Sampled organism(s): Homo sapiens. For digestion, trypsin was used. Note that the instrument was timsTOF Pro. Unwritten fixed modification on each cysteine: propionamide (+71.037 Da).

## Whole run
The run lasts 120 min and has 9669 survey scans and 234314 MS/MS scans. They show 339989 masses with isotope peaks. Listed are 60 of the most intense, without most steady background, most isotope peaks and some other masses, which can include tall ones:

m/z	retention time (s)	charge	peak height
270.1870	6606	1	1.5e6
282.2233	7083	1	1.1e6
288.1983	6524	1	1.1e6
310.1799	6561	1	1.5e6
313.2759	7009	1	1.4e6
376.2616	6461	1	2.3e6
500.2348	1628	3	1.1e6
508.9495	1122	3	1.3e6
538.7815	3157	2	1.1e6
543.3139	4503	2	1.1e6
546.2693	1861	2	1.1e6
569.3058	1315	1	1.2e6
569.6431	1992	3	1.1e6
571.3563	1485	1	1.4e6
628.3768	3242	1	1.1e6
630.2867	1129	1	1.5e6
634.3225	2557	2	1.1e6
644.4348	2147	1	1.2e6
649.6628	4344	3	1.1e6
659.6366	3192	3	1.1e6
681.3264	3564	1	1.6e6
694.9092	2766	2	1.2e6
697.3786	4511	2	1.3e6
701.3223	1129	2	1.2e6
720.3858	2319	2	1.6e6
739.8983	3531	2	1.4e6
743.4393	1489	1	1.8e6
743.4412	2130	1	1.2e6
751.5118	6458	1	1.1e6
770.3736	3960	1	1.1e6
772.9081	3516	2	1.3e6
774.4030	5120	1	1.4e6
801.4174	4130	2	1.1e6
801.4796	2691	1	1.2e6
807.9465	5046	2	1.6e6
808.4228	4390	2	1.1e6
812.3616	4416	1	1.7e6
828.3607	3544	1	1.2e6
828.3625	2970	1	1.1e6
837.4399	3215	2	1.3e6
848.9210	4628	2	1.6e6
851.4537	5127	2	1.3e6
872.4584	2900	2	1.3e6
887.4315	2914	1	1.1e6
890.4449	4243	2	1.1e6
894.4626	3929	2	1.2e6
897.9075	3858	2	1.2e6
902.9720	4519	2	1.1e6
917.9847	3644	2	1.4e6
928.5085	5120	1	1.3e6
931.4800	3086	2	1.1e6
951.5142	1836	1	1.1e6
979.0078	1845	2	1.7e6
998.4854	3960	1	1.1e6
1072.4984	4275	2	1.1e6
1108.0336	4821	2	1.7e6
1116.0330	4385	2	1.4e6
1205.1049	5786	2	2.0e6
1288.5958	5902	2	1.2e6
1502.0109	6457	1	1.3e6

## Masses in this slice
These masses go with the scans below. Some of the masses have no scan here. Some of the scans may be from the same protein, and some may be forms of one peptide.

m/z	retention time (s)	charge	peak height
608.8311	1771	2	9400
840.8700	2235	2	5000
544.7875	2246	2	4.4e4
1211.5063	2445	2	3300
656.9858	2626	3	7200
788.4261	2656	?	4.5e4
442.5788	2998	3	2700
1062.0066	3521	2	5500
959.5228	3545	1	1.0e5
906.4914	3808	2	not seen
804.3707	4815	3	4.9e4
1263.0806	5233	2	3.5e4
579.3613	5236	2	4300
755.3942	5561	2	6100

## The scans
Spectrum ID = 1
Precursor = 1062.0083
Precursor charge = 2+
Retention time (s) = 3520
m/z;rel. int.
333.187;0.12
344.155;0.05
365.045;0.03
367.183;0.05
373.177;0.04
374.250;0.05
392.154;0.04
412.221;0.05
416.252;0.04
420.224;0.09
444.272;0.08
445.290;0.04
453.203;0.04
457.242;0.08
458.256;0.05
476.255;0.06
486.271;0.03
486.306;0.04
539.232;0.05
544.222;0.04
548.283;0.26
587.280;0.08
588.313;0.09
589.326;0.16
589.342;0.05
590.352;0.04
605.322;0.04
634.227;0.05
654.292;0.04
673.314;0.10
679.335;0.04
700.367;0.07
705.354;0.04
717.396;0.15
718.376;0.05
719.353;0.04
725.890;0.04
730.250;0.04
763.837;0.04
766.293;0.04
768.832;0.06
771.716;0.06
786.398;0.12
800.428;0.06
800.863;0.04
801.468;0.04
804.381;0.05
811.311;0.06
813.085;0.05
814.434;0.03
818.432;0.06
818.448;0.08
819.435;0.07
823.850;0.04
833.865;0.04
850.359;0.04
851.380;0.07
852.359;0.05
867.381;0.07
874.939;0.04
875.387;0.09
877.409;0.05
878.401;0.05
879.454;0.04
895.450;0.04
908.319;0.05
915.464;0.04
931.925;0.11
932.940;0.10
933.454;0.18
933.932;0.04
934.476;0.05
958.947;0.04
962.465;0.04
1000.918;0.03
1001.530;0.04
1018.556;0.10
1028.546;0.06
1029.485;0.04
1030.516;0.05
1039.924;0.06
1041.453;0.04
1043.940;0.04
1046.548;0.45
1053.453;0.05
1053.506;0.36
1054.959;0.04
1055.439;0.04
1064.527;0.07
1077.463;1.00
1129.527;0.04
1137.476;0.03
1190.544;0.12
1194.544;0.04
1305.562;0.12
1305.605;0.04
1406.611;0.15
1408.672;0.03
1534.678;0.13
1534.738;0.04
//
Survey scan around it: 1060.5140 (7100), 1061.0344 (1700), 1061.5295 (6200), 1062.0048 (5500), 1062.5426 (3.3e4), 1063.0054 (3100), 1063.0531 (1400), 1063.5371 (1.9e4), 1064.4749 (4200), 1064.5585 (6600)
What each peak is:
333.187 y3 +SAR
420.224 y4 +S
548.283 y5 +Q
851.380 y7 +CE
1077.463 y9 +PE
539.232 y9++
1190.544 y10 +L
1305.562 y11 +D
1406.611 y12 +T
1534.678 y13 +Q
875.387 y15++ +SQ
931.925 y16++ +L
374.250 b3 +FLL
589.342 b5 +SQ
717.396 b6 +Q
818.448 b7 +T
933.454 b8 +D
1046.548 b9 +L
700.367 b6-NH3
800.428 b7-H2O
915.464 b8-H2O
1028.546 b9-H2O
1018.556 a9
1053.506 prec-NH3++
344.155 internal SQQ
457.242 internal LSQQ
Rank 1: FLLSQQTDLPECEQSSAR
How sure: 0.99

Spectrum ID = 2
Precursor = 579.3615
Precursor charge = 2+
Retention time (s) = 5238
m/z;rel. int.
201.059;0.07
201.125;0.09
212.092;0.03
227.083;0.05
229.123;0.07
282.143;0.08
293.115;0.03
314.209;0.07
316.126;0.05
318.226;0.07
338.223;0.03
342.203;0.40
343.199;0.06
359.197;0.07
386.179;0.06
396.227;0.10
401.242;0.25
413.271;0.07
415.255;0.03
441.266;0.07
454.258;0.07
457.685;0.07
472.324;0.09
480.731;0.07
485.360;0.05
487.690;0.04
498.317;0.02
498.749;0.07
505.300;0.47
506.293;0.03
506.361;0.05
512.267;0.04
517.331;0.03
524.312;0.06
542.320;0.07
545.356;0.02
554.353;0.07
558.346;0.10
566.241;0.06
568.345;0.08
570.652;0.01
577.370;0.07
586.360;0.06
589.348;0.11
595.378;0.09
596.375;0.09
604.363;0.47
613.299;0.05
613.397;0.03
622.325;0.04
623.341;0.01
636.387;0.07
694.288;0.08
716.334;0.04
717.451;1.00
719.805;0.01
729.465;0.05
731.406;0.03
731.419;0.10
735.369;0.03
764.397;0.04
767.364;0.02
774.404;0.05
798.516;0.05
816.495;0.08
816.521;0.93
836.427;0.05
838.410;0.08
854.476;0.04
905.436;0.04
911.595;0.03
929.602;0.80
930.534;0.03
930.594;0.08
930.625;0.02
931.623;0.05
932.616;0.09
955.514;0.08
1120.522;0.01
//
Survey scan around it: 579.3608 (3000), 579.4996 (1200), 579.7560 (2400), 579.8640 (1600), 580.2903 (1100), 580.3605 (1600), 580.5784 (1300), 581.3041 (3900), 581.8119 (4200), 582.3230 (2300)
What each peak is:
505.300 y5
604.363 y6 +V
717.451 y7 +L
816.521 y8 +V
929.602 y9 +I
229.123 b2 +DI
342.203 b3 +I
441.266 b4 +V
554.353 b5 +L
586.360 y6-H2O
798.516 y8-H2O
911.595 y9-H2O
201.125 a2
314.209 a3
401.242 internal LVTS
Rank 1: DIIVLVTSLGK
How sure: 0.99

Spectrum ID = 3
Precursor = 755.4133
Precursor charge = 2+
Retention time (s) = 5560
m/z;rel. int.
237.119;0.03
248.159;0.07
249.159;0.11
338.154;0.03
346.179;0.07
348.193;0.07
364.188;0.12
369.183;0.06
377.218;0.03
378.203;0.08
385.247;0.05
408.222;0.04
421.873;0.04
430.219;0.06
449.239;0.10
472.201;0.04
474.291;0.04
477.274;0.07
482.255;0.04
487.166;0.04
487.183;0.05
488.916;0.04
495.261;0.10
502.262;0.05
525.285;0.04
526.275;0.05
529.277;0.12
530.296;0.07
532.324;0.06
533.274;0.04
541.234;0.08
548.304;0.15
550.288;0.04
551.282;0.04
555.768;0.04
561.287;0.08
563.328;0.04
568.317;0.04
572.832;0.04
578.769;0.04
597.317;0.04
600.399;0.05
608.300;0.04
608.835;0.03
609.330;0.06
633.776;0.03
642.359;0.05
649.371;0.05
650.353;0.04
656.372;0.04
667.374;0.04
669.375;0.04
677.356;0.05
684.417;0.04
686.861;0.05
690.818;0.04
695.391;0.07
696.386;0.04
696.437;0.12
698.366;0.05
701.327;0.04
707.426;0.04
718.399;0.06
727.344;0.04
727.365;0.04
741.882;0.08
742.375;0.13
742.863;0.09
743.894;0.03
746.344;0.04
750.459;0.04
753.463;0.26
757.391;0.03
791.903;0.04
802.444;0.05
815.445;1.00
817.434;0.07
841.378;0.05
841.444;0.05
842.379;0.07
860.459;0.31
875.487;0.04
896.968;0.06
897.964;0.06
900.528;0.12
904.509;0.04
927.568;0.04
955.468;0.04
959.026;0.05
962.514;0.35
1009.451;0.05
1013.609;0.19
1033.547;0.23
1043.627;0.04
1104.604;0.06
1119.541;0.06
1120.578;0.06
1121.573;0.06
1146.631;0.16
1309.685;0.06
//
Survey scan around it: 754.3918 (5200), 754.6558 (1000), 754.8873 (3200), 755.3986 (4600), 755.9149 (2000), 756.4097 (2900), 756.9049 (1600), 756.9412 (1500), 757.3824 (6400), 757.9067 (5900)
What each peak is:
532.324 y4
718.399 y6 +GE
815.445 y7 +P
408.222 y7++
962.514 y8 +F
1033.547 y9 +A
1146.631 y10 +L
1309.685 y11 +Y
364.188 b3 +VTY
477.274 b4 +L
548.304 b5 +A
346.179 b3-H2O
530.296 b5-H2O
677.356 b6-H2O
348.193 internal YLA
378.203 internal TYL
449.239 internal TYLA
495.261 internal YLAF
Rank 1: VTYLAFPGEMLLR
How sure: 0.99

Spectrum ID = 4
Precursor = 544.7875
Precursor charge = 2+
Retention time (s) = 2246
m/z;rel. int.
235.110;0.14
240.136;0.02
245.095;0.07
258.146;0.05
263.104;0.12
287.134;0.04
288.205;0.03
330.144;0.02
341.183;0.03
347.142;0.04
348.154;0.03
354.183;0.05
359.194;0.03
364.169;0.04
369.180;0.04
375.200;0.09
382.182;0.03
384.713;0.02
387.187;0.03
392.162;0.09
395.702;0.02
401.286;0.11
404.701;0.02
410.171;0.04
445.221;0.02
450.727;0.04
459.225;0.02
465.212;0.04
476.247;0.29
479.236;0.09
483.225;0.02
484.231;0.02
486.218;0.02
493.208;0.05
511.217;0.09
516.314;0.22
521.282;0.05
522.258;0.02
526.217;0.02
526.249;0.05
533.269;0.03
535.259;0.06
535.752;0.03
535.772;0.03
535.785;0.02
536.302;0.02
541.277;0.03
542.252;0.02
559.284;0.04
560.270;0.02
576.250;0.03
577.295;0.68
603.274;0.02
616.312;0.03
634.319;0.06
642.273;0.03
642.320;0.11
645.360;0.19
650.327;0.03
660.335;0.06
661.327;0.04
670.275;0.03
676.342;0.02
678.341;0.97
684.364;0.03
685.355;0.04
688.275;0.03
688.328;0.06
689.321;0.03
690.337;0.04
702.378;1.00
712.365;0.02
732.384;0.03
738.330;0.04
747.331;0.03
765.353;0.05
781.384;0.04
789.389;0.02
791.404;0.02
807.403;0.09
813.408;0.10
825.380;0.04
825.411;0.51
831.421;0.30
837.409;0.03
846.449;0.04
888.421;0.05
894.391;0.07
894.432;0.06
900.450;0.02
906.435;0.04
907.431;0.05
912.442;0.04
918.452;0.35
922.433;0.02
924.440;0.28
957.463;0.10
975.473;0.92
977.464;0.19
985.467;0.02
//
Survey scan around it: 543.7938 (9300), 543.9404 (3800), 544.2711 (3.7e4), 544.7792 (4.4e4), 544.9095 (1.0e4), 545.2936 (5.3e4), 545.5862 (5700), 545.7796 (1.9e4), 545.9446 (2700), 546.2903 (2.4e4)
What each peak is:
288.205 y2 +IR
401.286 y3 +L
516.314 y4 +D
645.360 y5 +E
702.378 y6 +G
831.421 y7 +E
918.452 y8 +S
975.473 y9 +G
258.146 b3 +LGS
387.187 b4 +E
688.275 b7 +GED
684.364 y6-H2O
685.355 y6-NH3
813.408 y7-H2O
900.450 y8-H2O
450.727 y8-H2O++
957.463 y9-H2O
479.236 y9-H2O++
240.136 b3-H2O
369.180 b4-H2O
359.194 a4
535.772 prec-H2O++
Rank 1: LGSEGEDLIR
How sure: 0.99

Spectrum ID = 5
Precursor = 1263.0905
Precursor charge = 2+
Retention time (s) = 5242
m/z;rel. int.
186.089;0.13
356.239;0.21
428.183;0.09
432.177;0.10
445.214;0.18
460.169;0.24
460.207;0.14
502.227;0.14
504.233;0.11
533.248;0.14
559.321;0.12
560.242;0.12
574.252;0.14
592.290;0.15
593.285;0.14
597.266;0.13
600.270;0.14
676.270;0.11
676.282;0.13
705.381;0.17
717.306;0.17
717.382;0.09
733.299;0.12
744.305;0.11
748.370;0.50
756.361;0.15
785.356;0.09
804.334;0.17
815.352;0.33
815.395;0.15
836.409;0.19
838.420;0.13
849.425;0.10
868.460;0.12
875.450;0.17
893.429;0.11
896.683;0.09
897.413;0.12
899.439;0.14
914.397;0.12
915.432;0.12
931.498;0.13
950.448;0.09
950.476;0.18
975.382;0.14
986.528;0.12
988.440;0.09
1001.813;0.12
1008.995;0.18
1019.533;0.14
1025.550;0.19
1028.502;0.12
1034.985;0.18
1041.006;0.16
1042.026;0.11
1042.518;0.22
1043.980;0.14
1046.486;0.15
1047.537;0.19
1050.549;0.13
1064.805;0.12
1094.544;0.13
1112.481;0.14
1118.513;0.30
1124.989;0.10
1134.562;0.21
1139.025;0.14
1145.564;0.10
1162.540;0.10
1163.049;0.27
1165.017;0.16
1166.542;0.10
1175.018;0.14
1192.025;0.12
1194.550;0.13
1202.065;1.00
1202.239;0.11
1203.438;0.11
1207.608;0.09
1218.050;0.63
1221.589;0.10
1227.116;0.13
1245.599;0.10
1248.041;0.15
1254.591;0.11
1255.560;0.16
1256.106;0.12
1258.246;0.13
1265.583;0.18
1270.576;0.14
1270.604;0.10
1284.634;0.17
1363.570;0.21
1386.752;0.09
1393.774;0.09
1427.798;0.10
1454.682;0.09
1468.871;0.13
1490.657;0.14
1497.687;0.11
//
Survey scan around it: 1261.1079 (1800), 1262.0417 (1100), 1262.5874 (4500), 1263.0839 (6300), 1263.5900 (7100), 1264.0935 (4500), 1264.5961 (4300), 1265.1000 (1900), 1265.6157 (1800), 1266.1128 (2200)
What each peak is:
748.370 y6
849.425 y7 +T
950.476 y8 +T
1041.006 y19++
445.214 b4
502.227 b5 +G
676.282 b6 +C
733.299 b7 +G
804.334 b8 +A
1363.570 b13
1254.591 prec-NH3++
Rank 1: EMLAGCGAGTCQVIVTTPMEMLK
How sure: 0.90
Probable second peptide in the scan: AEGSDVANAVLDGADCIM(+15.99)LSGETAK (2+, m/z 1262.58): b5 460.169, y6 592.290, y7 705.381, b9 815.352

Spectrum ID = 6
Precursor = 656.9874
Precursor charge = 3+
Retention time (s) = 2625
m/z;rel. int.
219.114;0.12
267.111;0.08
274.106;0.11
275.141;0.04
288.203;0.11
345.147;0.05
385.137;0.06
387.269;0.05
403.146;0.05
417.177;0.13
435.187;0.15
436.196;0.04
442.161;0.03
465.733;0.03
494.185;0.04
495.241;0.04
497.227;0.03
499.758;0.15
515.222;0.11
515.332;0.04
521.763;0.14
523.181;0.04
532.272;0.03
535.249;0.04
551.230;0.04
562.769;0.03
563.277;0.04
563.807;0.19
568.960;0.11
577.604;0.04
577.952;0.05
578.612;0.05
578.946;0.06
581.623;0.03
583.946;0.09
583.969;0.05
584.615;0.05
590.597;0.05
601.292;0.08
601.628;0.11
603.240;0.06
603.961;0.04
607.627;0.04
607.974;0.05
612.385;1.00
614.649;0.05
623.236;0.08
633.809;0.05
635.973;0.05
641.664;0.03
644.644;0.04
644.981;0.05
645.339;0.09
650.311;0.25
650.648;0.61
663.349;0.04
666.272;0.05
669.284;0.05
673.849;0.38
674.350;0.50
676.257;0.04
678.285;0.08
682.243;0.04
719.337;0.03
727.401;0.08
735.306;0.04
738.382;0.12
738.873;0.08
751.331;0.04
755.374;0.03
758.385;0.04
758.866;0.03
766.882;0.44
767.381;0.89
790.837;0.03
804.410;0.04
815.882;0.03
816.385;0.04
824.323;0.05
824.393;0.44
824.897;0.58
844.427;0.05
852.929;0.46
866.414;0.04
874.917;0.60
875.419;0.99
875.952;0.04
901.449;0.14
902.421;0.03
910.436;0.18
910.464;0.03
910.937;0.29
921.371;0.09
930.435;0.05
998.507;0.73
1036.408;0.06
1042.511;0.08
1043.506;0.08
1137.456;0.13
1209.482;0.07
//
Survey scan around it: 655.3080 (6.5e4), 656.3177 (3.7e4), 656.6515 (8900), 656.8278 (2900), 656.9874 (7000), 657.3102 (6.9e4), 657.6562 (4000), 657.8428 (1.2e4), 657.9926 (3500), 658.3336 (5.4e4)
What each peak is: none
Rank 1: none found
Seems to contain ions of: FATDGEGYKPCDPQVIR (3+, m/z 656.32): b2 219.114, y2 288.203, y3 387.269, b4 435.187, y4 515.332, y5 612.385, y8 998.507

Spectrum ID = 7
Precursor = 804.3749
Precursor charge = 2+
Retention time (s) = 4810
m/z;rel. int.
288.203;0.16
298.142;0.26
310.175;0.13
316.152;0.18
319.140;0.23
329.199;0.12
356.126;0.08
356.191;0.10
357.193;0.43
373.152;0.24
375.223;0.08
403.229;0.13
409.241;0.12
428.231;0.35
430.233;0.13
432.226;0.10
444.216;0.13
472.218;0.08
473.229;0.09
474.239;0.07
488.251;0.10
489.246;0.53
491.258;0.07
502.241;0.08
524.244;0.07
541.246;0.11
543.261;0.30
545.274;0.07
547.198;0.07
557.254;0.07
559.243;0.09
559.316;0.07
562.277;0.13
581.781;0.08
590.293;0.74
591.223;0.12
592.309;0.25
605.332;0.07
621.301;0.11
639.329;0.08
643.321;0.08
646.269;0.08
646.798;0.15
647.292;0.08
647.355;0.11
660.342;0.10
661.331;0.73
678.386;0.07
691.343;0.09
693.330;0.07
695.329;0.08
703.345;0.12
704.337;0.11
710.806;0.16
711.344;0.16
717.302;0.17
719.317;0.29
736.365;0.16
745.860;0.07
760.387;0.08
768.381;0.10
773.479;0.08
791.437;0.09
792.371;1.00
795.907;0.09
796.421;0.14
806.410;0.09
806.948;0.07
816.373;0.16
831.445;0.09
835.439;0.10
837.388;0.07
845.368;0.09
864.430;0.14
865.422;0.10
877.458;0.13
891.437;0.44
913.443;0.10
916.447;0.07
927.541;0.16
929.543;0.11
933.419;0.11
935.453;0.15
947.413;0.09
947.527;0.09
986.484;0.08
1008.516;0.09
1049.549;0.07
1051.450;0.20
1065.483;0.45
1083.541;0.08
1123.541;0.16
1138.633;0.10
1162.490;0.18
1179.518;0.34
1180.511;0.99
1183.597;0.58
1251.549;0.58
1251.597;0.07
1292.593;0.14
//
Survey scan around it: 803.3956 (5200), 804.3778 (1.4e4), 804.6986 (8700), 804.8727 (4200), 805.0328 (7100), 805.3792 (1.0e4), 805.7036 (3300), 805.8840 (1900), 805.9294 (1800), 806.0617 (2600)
What each peak is:
319.140 y2 +YH
432.226 y3 +L
489.246 y4 +G
590.293 y5 +T
661.331 y6 +A
792.371 y7 +M
891.437 y8 +V
1065.483 y9 +C
1180.511 y10 +D
1251.549 y11 +A
719.317 y12++ +W
357.193 b3 +GLW
428.231 b4 +A
543.261 b5 +D
717.302 b6 +C
816.373 b7 +V
947.413 b8 +M
643.321 y6-H2O
524.244 y9-H2O++
1162.490 y10-H2O
329.199 a3
373.152 internal WAD
547.198 internal WADC
Rank 1: GLWADCVMATGLYH
How sure: 0.99

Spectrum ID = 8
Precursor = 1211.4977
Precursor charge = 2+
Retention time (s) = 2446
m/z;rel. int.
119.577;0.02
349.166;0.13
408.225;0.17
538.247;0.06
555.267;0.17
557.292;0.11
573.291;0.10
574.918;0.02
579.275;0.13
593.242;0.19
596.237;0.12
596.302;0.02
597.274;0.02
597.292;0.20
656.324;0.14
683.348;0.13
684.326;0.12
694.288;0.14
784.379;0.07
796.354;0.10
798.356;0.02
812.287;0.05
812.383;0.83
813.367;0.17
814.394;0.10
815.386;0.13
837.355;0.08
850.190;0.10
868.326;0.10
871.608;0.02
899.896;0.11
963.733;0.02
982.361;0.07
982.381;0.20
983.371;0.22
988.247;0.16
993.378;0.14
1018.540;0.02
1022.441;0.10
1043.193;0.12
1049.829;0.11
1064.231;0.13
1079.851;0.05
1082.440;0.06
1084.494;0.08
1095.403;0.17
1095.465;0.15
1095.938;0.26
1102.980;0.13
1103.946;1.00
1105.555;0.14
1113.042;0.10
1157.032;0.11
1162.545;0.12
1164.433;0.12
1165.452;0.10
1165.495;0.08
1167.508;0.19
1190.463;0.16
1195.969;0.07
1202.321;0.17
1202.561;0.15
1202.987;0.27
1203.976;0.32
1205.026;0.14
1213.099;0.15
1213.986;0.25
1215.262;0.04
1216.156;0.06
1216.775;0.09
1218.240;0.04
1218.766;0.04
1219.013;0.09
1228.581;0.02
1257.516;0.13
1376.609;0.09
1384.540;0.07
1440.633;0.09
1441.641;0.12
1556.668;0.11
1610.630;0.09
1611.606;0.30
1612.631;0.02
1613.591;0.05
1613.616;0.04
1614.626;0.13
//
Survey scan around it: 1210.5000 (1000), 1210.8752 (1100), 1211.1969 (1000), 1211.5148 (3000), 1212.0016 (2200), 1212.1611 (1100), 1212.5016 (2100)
What each peak is:
349.166 y2 +CR
593.242 y4 +DE
694.288 y5 +T
868.326 y6 +C
982.381 y7 +N
1384.540 y10 +ECV
1610.630 y12 +PE
1103.946 y17++
555.267 b5
683.348 b6 +Q
812.383 b7 +E
1167.508 b10 +PEE
1440.633 b12 +CV
408.225 b4-H2O
538.247 b5-NH3
1202.987 prec-NH3++
597.292 internal PLEQE
1441.641 b12 M+1
Rank 1: SQPLEQEPEECVNCTDECR
How sure: 0.99

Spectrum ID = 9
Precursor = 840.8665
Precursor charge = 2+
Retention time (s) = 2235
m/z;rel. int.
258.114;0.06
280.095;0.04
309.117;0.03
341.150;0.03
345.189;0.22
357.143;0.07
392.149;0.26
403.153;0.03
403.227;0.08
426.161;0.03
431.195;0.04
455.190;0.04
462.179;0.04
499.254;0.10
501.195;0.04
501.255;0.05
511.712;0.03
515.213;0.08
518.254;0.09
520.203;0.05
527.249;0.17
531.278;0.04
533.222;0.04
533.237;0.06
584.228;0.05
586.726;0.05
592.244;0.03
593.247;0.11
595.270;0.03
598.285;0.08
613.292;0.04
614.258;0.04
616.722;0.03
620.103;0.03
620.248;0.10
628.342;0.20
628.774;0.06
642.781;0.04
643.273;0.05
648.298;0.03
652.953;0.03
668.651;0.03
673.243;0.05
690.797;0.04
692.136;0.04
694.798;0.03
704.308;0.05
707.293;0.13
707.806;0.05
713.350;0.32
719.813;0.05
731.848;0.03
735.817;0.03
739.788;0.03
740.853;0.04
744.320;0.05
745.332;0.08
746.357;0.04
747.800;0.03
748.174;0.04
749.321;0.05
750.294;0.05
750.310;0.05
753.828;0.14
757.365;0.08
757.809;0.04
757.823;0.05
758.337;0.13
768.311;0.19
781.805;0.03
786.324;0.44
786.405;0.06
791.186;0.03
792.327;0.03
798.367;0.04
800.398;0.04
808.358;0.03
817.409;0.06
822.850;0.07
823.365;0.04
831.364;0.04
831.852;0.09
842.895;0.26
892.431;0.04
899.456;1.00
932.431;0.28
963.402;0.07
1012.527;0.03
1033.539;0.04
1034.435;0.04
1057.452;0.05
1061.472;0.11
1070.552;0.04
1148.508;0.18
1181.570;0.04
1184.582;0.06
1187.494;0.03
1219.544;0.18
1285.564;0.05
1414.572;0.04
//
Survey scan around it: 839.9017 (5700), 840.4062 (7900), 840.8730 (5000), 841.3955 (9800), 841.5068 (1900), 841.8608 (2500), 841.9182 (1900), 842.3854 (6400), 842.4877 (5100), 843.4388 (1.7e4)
What each peak is:
403.227 y3 +IDR
518.254 y4 +D
817.409 y7 +GLE
932.431 y8 +N(+0.98)
1061.472 y9 +E
1148.508 y10 +S
1219.544 y11 +A
753.828 y14++ +TGE
462.179 b5
533.222 b6 +A
620.248 b7 +S
1034.435 b11
694.798 y13-NH3++
745.332 y14-NH3++
515.213 b6-H2O
831.852 prec-H2O++
Rank 1: SSTGEASEN(+0.98)GLEDIDR
How sure: 0.99

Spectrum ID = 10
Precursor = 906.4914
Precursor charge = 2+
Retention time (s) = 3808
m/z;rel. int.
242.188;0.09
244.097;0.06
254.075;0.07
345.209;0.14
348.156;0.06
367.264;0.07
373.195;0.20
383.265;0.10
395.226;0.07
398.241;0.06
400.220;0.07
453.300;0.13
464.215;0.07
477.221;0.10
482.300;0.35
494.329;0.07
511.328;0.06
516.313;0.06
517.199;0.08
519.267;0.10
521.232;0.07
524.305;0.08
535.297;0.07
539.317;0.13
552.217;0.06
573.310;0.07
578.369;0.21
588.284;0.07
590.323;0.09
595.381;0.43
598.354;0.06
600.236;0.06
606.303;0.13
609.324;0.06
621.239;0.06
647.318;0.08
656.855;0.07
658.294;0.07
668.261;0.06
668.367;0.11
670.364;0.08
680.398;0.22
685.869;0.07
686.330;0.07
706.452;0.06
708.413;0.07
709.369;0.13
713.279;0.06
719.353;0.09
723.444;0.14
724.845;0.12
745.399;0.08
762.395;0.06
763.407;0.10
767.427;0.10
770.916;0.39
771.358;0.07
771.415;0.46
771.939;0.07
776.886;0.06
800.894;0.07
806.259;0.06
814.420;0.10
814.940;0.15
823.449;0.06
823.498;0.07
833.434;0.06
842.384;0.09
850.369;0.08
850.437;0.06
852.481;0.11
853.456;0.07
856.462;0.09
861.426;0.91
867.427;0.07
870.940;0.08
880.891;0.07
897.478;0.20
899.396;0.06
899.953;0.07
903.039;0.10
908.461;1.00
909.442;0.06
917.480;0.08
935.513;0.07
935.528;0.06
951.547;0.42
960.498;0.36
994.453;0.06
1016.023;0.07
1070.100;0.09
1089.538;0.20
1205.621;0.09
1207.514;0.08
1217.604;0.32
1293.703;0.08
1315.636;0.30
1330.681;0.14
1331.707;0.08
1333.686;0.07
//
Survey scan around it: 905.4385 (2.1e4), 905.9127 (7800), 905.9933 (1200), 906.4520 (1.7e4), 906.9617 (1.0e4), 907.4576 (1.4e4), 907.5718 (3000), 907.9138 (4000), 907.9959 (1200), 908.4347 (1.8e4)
What each peak is:
345.209 y3 +PTK
519.267 y5 +SS
606.303 y6 +S
861.426 y9 +PSA
960.498 y10 +V
1089.538 y11 +E
1217.604 y12 +Q
1330.681 y13 +L
770.916 y15++ +PL
814.420 y16++ +S
482.300 b5
595.381 b6 +L
723.444 b7 +Q
852.481 b8 +E
951.547 b9 +V
1293.703 b13
762.395 y15-NH3++
897.478 prec-H2O++
680.398 internal PLLQEV
771.415 y15++ M+1
Rank 1: ALSPLLQEVPSASSSPTK
How sure: 0.99

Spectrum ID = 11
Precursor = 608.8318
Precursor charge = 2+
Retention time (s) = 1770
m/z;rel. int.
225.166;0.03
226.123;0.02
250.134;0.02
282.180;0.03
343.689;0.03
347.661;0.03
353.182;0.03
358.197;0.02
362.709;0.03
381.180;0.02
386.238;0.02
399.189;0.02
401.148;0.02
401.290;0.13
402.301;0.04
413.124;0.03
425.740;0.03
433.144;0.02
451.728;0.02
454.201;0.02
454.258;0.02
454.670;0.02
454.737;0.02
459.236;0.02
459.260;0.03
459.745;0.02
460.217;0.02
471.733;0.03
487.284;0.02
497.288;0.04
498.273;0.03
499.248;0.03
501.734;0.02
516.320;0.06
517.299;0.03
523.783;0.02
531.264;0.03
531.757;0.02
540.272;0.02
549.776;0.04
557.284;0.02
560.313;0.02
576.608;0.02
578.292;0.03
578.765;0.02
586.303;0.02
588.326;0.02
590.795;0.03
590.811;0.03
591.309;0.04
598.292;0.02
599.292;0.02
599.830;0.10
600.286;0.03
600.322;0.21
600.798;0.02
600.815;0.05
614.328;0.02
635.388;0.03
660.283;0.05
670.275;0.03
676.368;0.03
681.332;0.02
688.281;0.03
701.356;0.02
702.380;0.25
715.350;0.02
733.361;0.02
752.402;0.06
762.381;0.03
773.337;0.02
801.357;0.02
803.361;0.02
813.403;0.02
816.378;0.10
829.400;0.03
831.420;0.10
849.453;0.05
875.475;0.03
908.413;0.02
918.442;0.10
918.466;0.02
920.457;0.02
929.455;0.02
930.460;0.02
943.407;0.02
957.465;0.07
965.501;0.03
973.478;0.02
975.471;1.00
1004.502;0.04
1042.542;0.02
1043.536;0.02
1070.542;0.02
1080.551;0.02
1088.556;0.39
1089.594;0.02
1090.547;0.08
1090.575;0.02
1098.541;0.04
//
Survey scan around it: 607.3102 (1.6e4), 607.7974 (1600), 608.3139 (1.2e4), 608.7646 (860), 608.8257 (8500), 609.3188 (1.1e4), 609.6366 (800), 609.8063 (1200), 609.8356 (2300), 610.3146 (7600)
Compared with scan 4, the neutral mass is about 128.09 Da heavier. Shared peaks include scan 4's y3, y4, y6, y7, y8 and y9. Moved by the same mass: that scan's b3 to 386.238 (b4 here), b7 to 816.378 (b8 here).
What each peak is:
401.290 y3 +LIR
516.320 y4 +D
702.380 y6 +GE
831.420 y7 +E
918.442 y8 +S
975.471 y9 +G
1088.556 y10 +L
386.238 b4
701.356 b7 +EGE
816.378 b8 +D
929.455 b9 +L
1042.542 b10 +I
813.403 y7-H2O
957.465 y9-H2O
1070.542 y10-H2O
282.180 b3-NH3
599.830 prec-H2O++
600.322 prec-NH3++
1043.536 b10 M+1
Rank 1: KLGSEGEDLIR
How sure: 0.99

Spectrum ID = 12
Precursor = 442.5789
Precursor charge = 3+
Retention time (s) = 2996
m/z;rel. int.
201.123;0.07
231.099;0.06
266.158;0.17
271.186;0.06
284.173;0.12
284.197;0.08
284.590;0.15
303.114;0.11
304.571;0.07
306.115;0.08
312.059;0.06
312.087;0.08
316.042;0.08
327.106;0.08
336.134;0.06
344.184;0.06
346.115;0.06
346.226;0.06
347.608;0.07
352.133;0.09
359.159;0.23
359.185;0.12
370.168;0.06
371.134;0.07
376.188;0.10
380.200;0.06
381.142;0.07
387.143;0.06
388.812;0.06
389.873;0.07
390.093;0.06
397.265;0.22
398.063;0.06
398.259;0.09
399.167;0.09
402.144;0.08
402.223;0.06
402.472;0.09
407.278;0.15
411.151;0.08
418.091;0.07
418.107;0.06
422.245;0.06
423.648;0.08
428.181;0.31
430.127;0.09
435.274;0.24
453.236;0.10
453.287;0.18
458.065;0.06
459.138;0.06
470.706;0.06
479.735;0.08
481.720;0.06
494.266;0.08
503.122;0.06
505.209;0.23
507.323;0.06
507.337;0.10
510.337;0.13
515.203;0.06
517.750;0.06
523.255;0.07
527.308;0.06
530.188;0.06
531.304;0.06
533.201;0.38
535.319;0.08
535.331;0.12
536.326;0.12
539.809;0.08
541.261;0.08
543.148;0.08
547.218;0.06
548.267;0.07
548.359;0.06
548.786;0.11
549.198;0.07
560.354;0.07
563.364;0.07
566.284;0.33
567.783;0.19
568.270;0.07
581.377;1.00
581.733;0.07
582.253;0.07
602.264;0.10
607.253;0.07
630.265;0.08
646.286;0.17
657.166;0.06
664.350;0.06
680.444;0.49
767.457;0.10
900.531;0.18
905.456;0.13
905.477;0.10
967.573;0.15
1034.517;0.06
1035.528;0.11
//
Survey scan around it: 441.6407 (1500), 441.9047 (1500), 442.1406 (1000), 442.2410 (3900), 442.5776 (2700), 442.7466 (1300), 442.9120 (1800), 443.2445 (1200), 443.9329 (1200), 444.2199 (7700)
What each peak is:
284.173 y2 +HK
510.337 y4 +LL
581.377 y5 +A
680.444 y6 +V
397.265 y7++ +L
967.573 y8 +C
231.099 b2 +TE
359.159 b3 +Q
533.201 b4 +C
646.286 b5 +L
539.809 y9-NH3++
505.209 a4
284.197 internal LVA
435.274 internal ALLH
Rank 1: TEQCLVALLHK
How sure: 0.99

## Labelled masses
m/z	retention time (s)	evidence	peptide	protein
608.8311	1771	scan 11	KLGSEGEDLIR	SLC1A4
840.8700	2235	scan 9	SSTGEASEN(+0.98)GLEDIDR	TCF25
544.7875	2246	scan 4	LGSEGEDLIR	SLC1A4
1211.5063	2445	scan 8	SQPLEQEPEECVNCTDECR	PCDH17
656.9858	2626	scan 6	unlabelled	-
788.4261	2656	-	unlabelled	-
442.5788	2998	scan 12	TEQCLVALLHK	BAZ1B
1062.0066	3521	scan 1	FLLSQQTDLPECEQSSAR	TCF25
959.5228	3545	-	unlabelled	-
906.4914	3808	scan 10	ALSPLLQEVPSASSSPTK	PCDH17
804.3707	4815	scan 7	GLWADCVMATGLYH	CLDN11
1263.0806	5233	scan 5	EMLAGCGAGTCQVIVTTPMEMLK	SLC25A22
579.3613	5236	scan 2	DIIVLVTSLGK	SLC1A4
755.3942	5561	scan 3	VTYLAFPGEMLLR	SLC1A4

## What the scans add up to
- Scans 1 and 9: 2 peptides of Ribosome quality control complex subunit TCF25 (TCF25, Q9BQ70). These scans cover residues 137-152 and 427-444 of its 676 residues.
- Scans 2, 3, 4 and 11: 4 peptides of Neutral amino acid transporter A (SLC1A4, P43007). These scans cover residues 72-84, 239-249 and 286-296 of its 532 residues.
- Scans 8 and 10: 2 peptides of Protocadherin-17 (PCDH17, O14917). These scans cover residues 927-945 and 1024-1041 of its 1159 residues.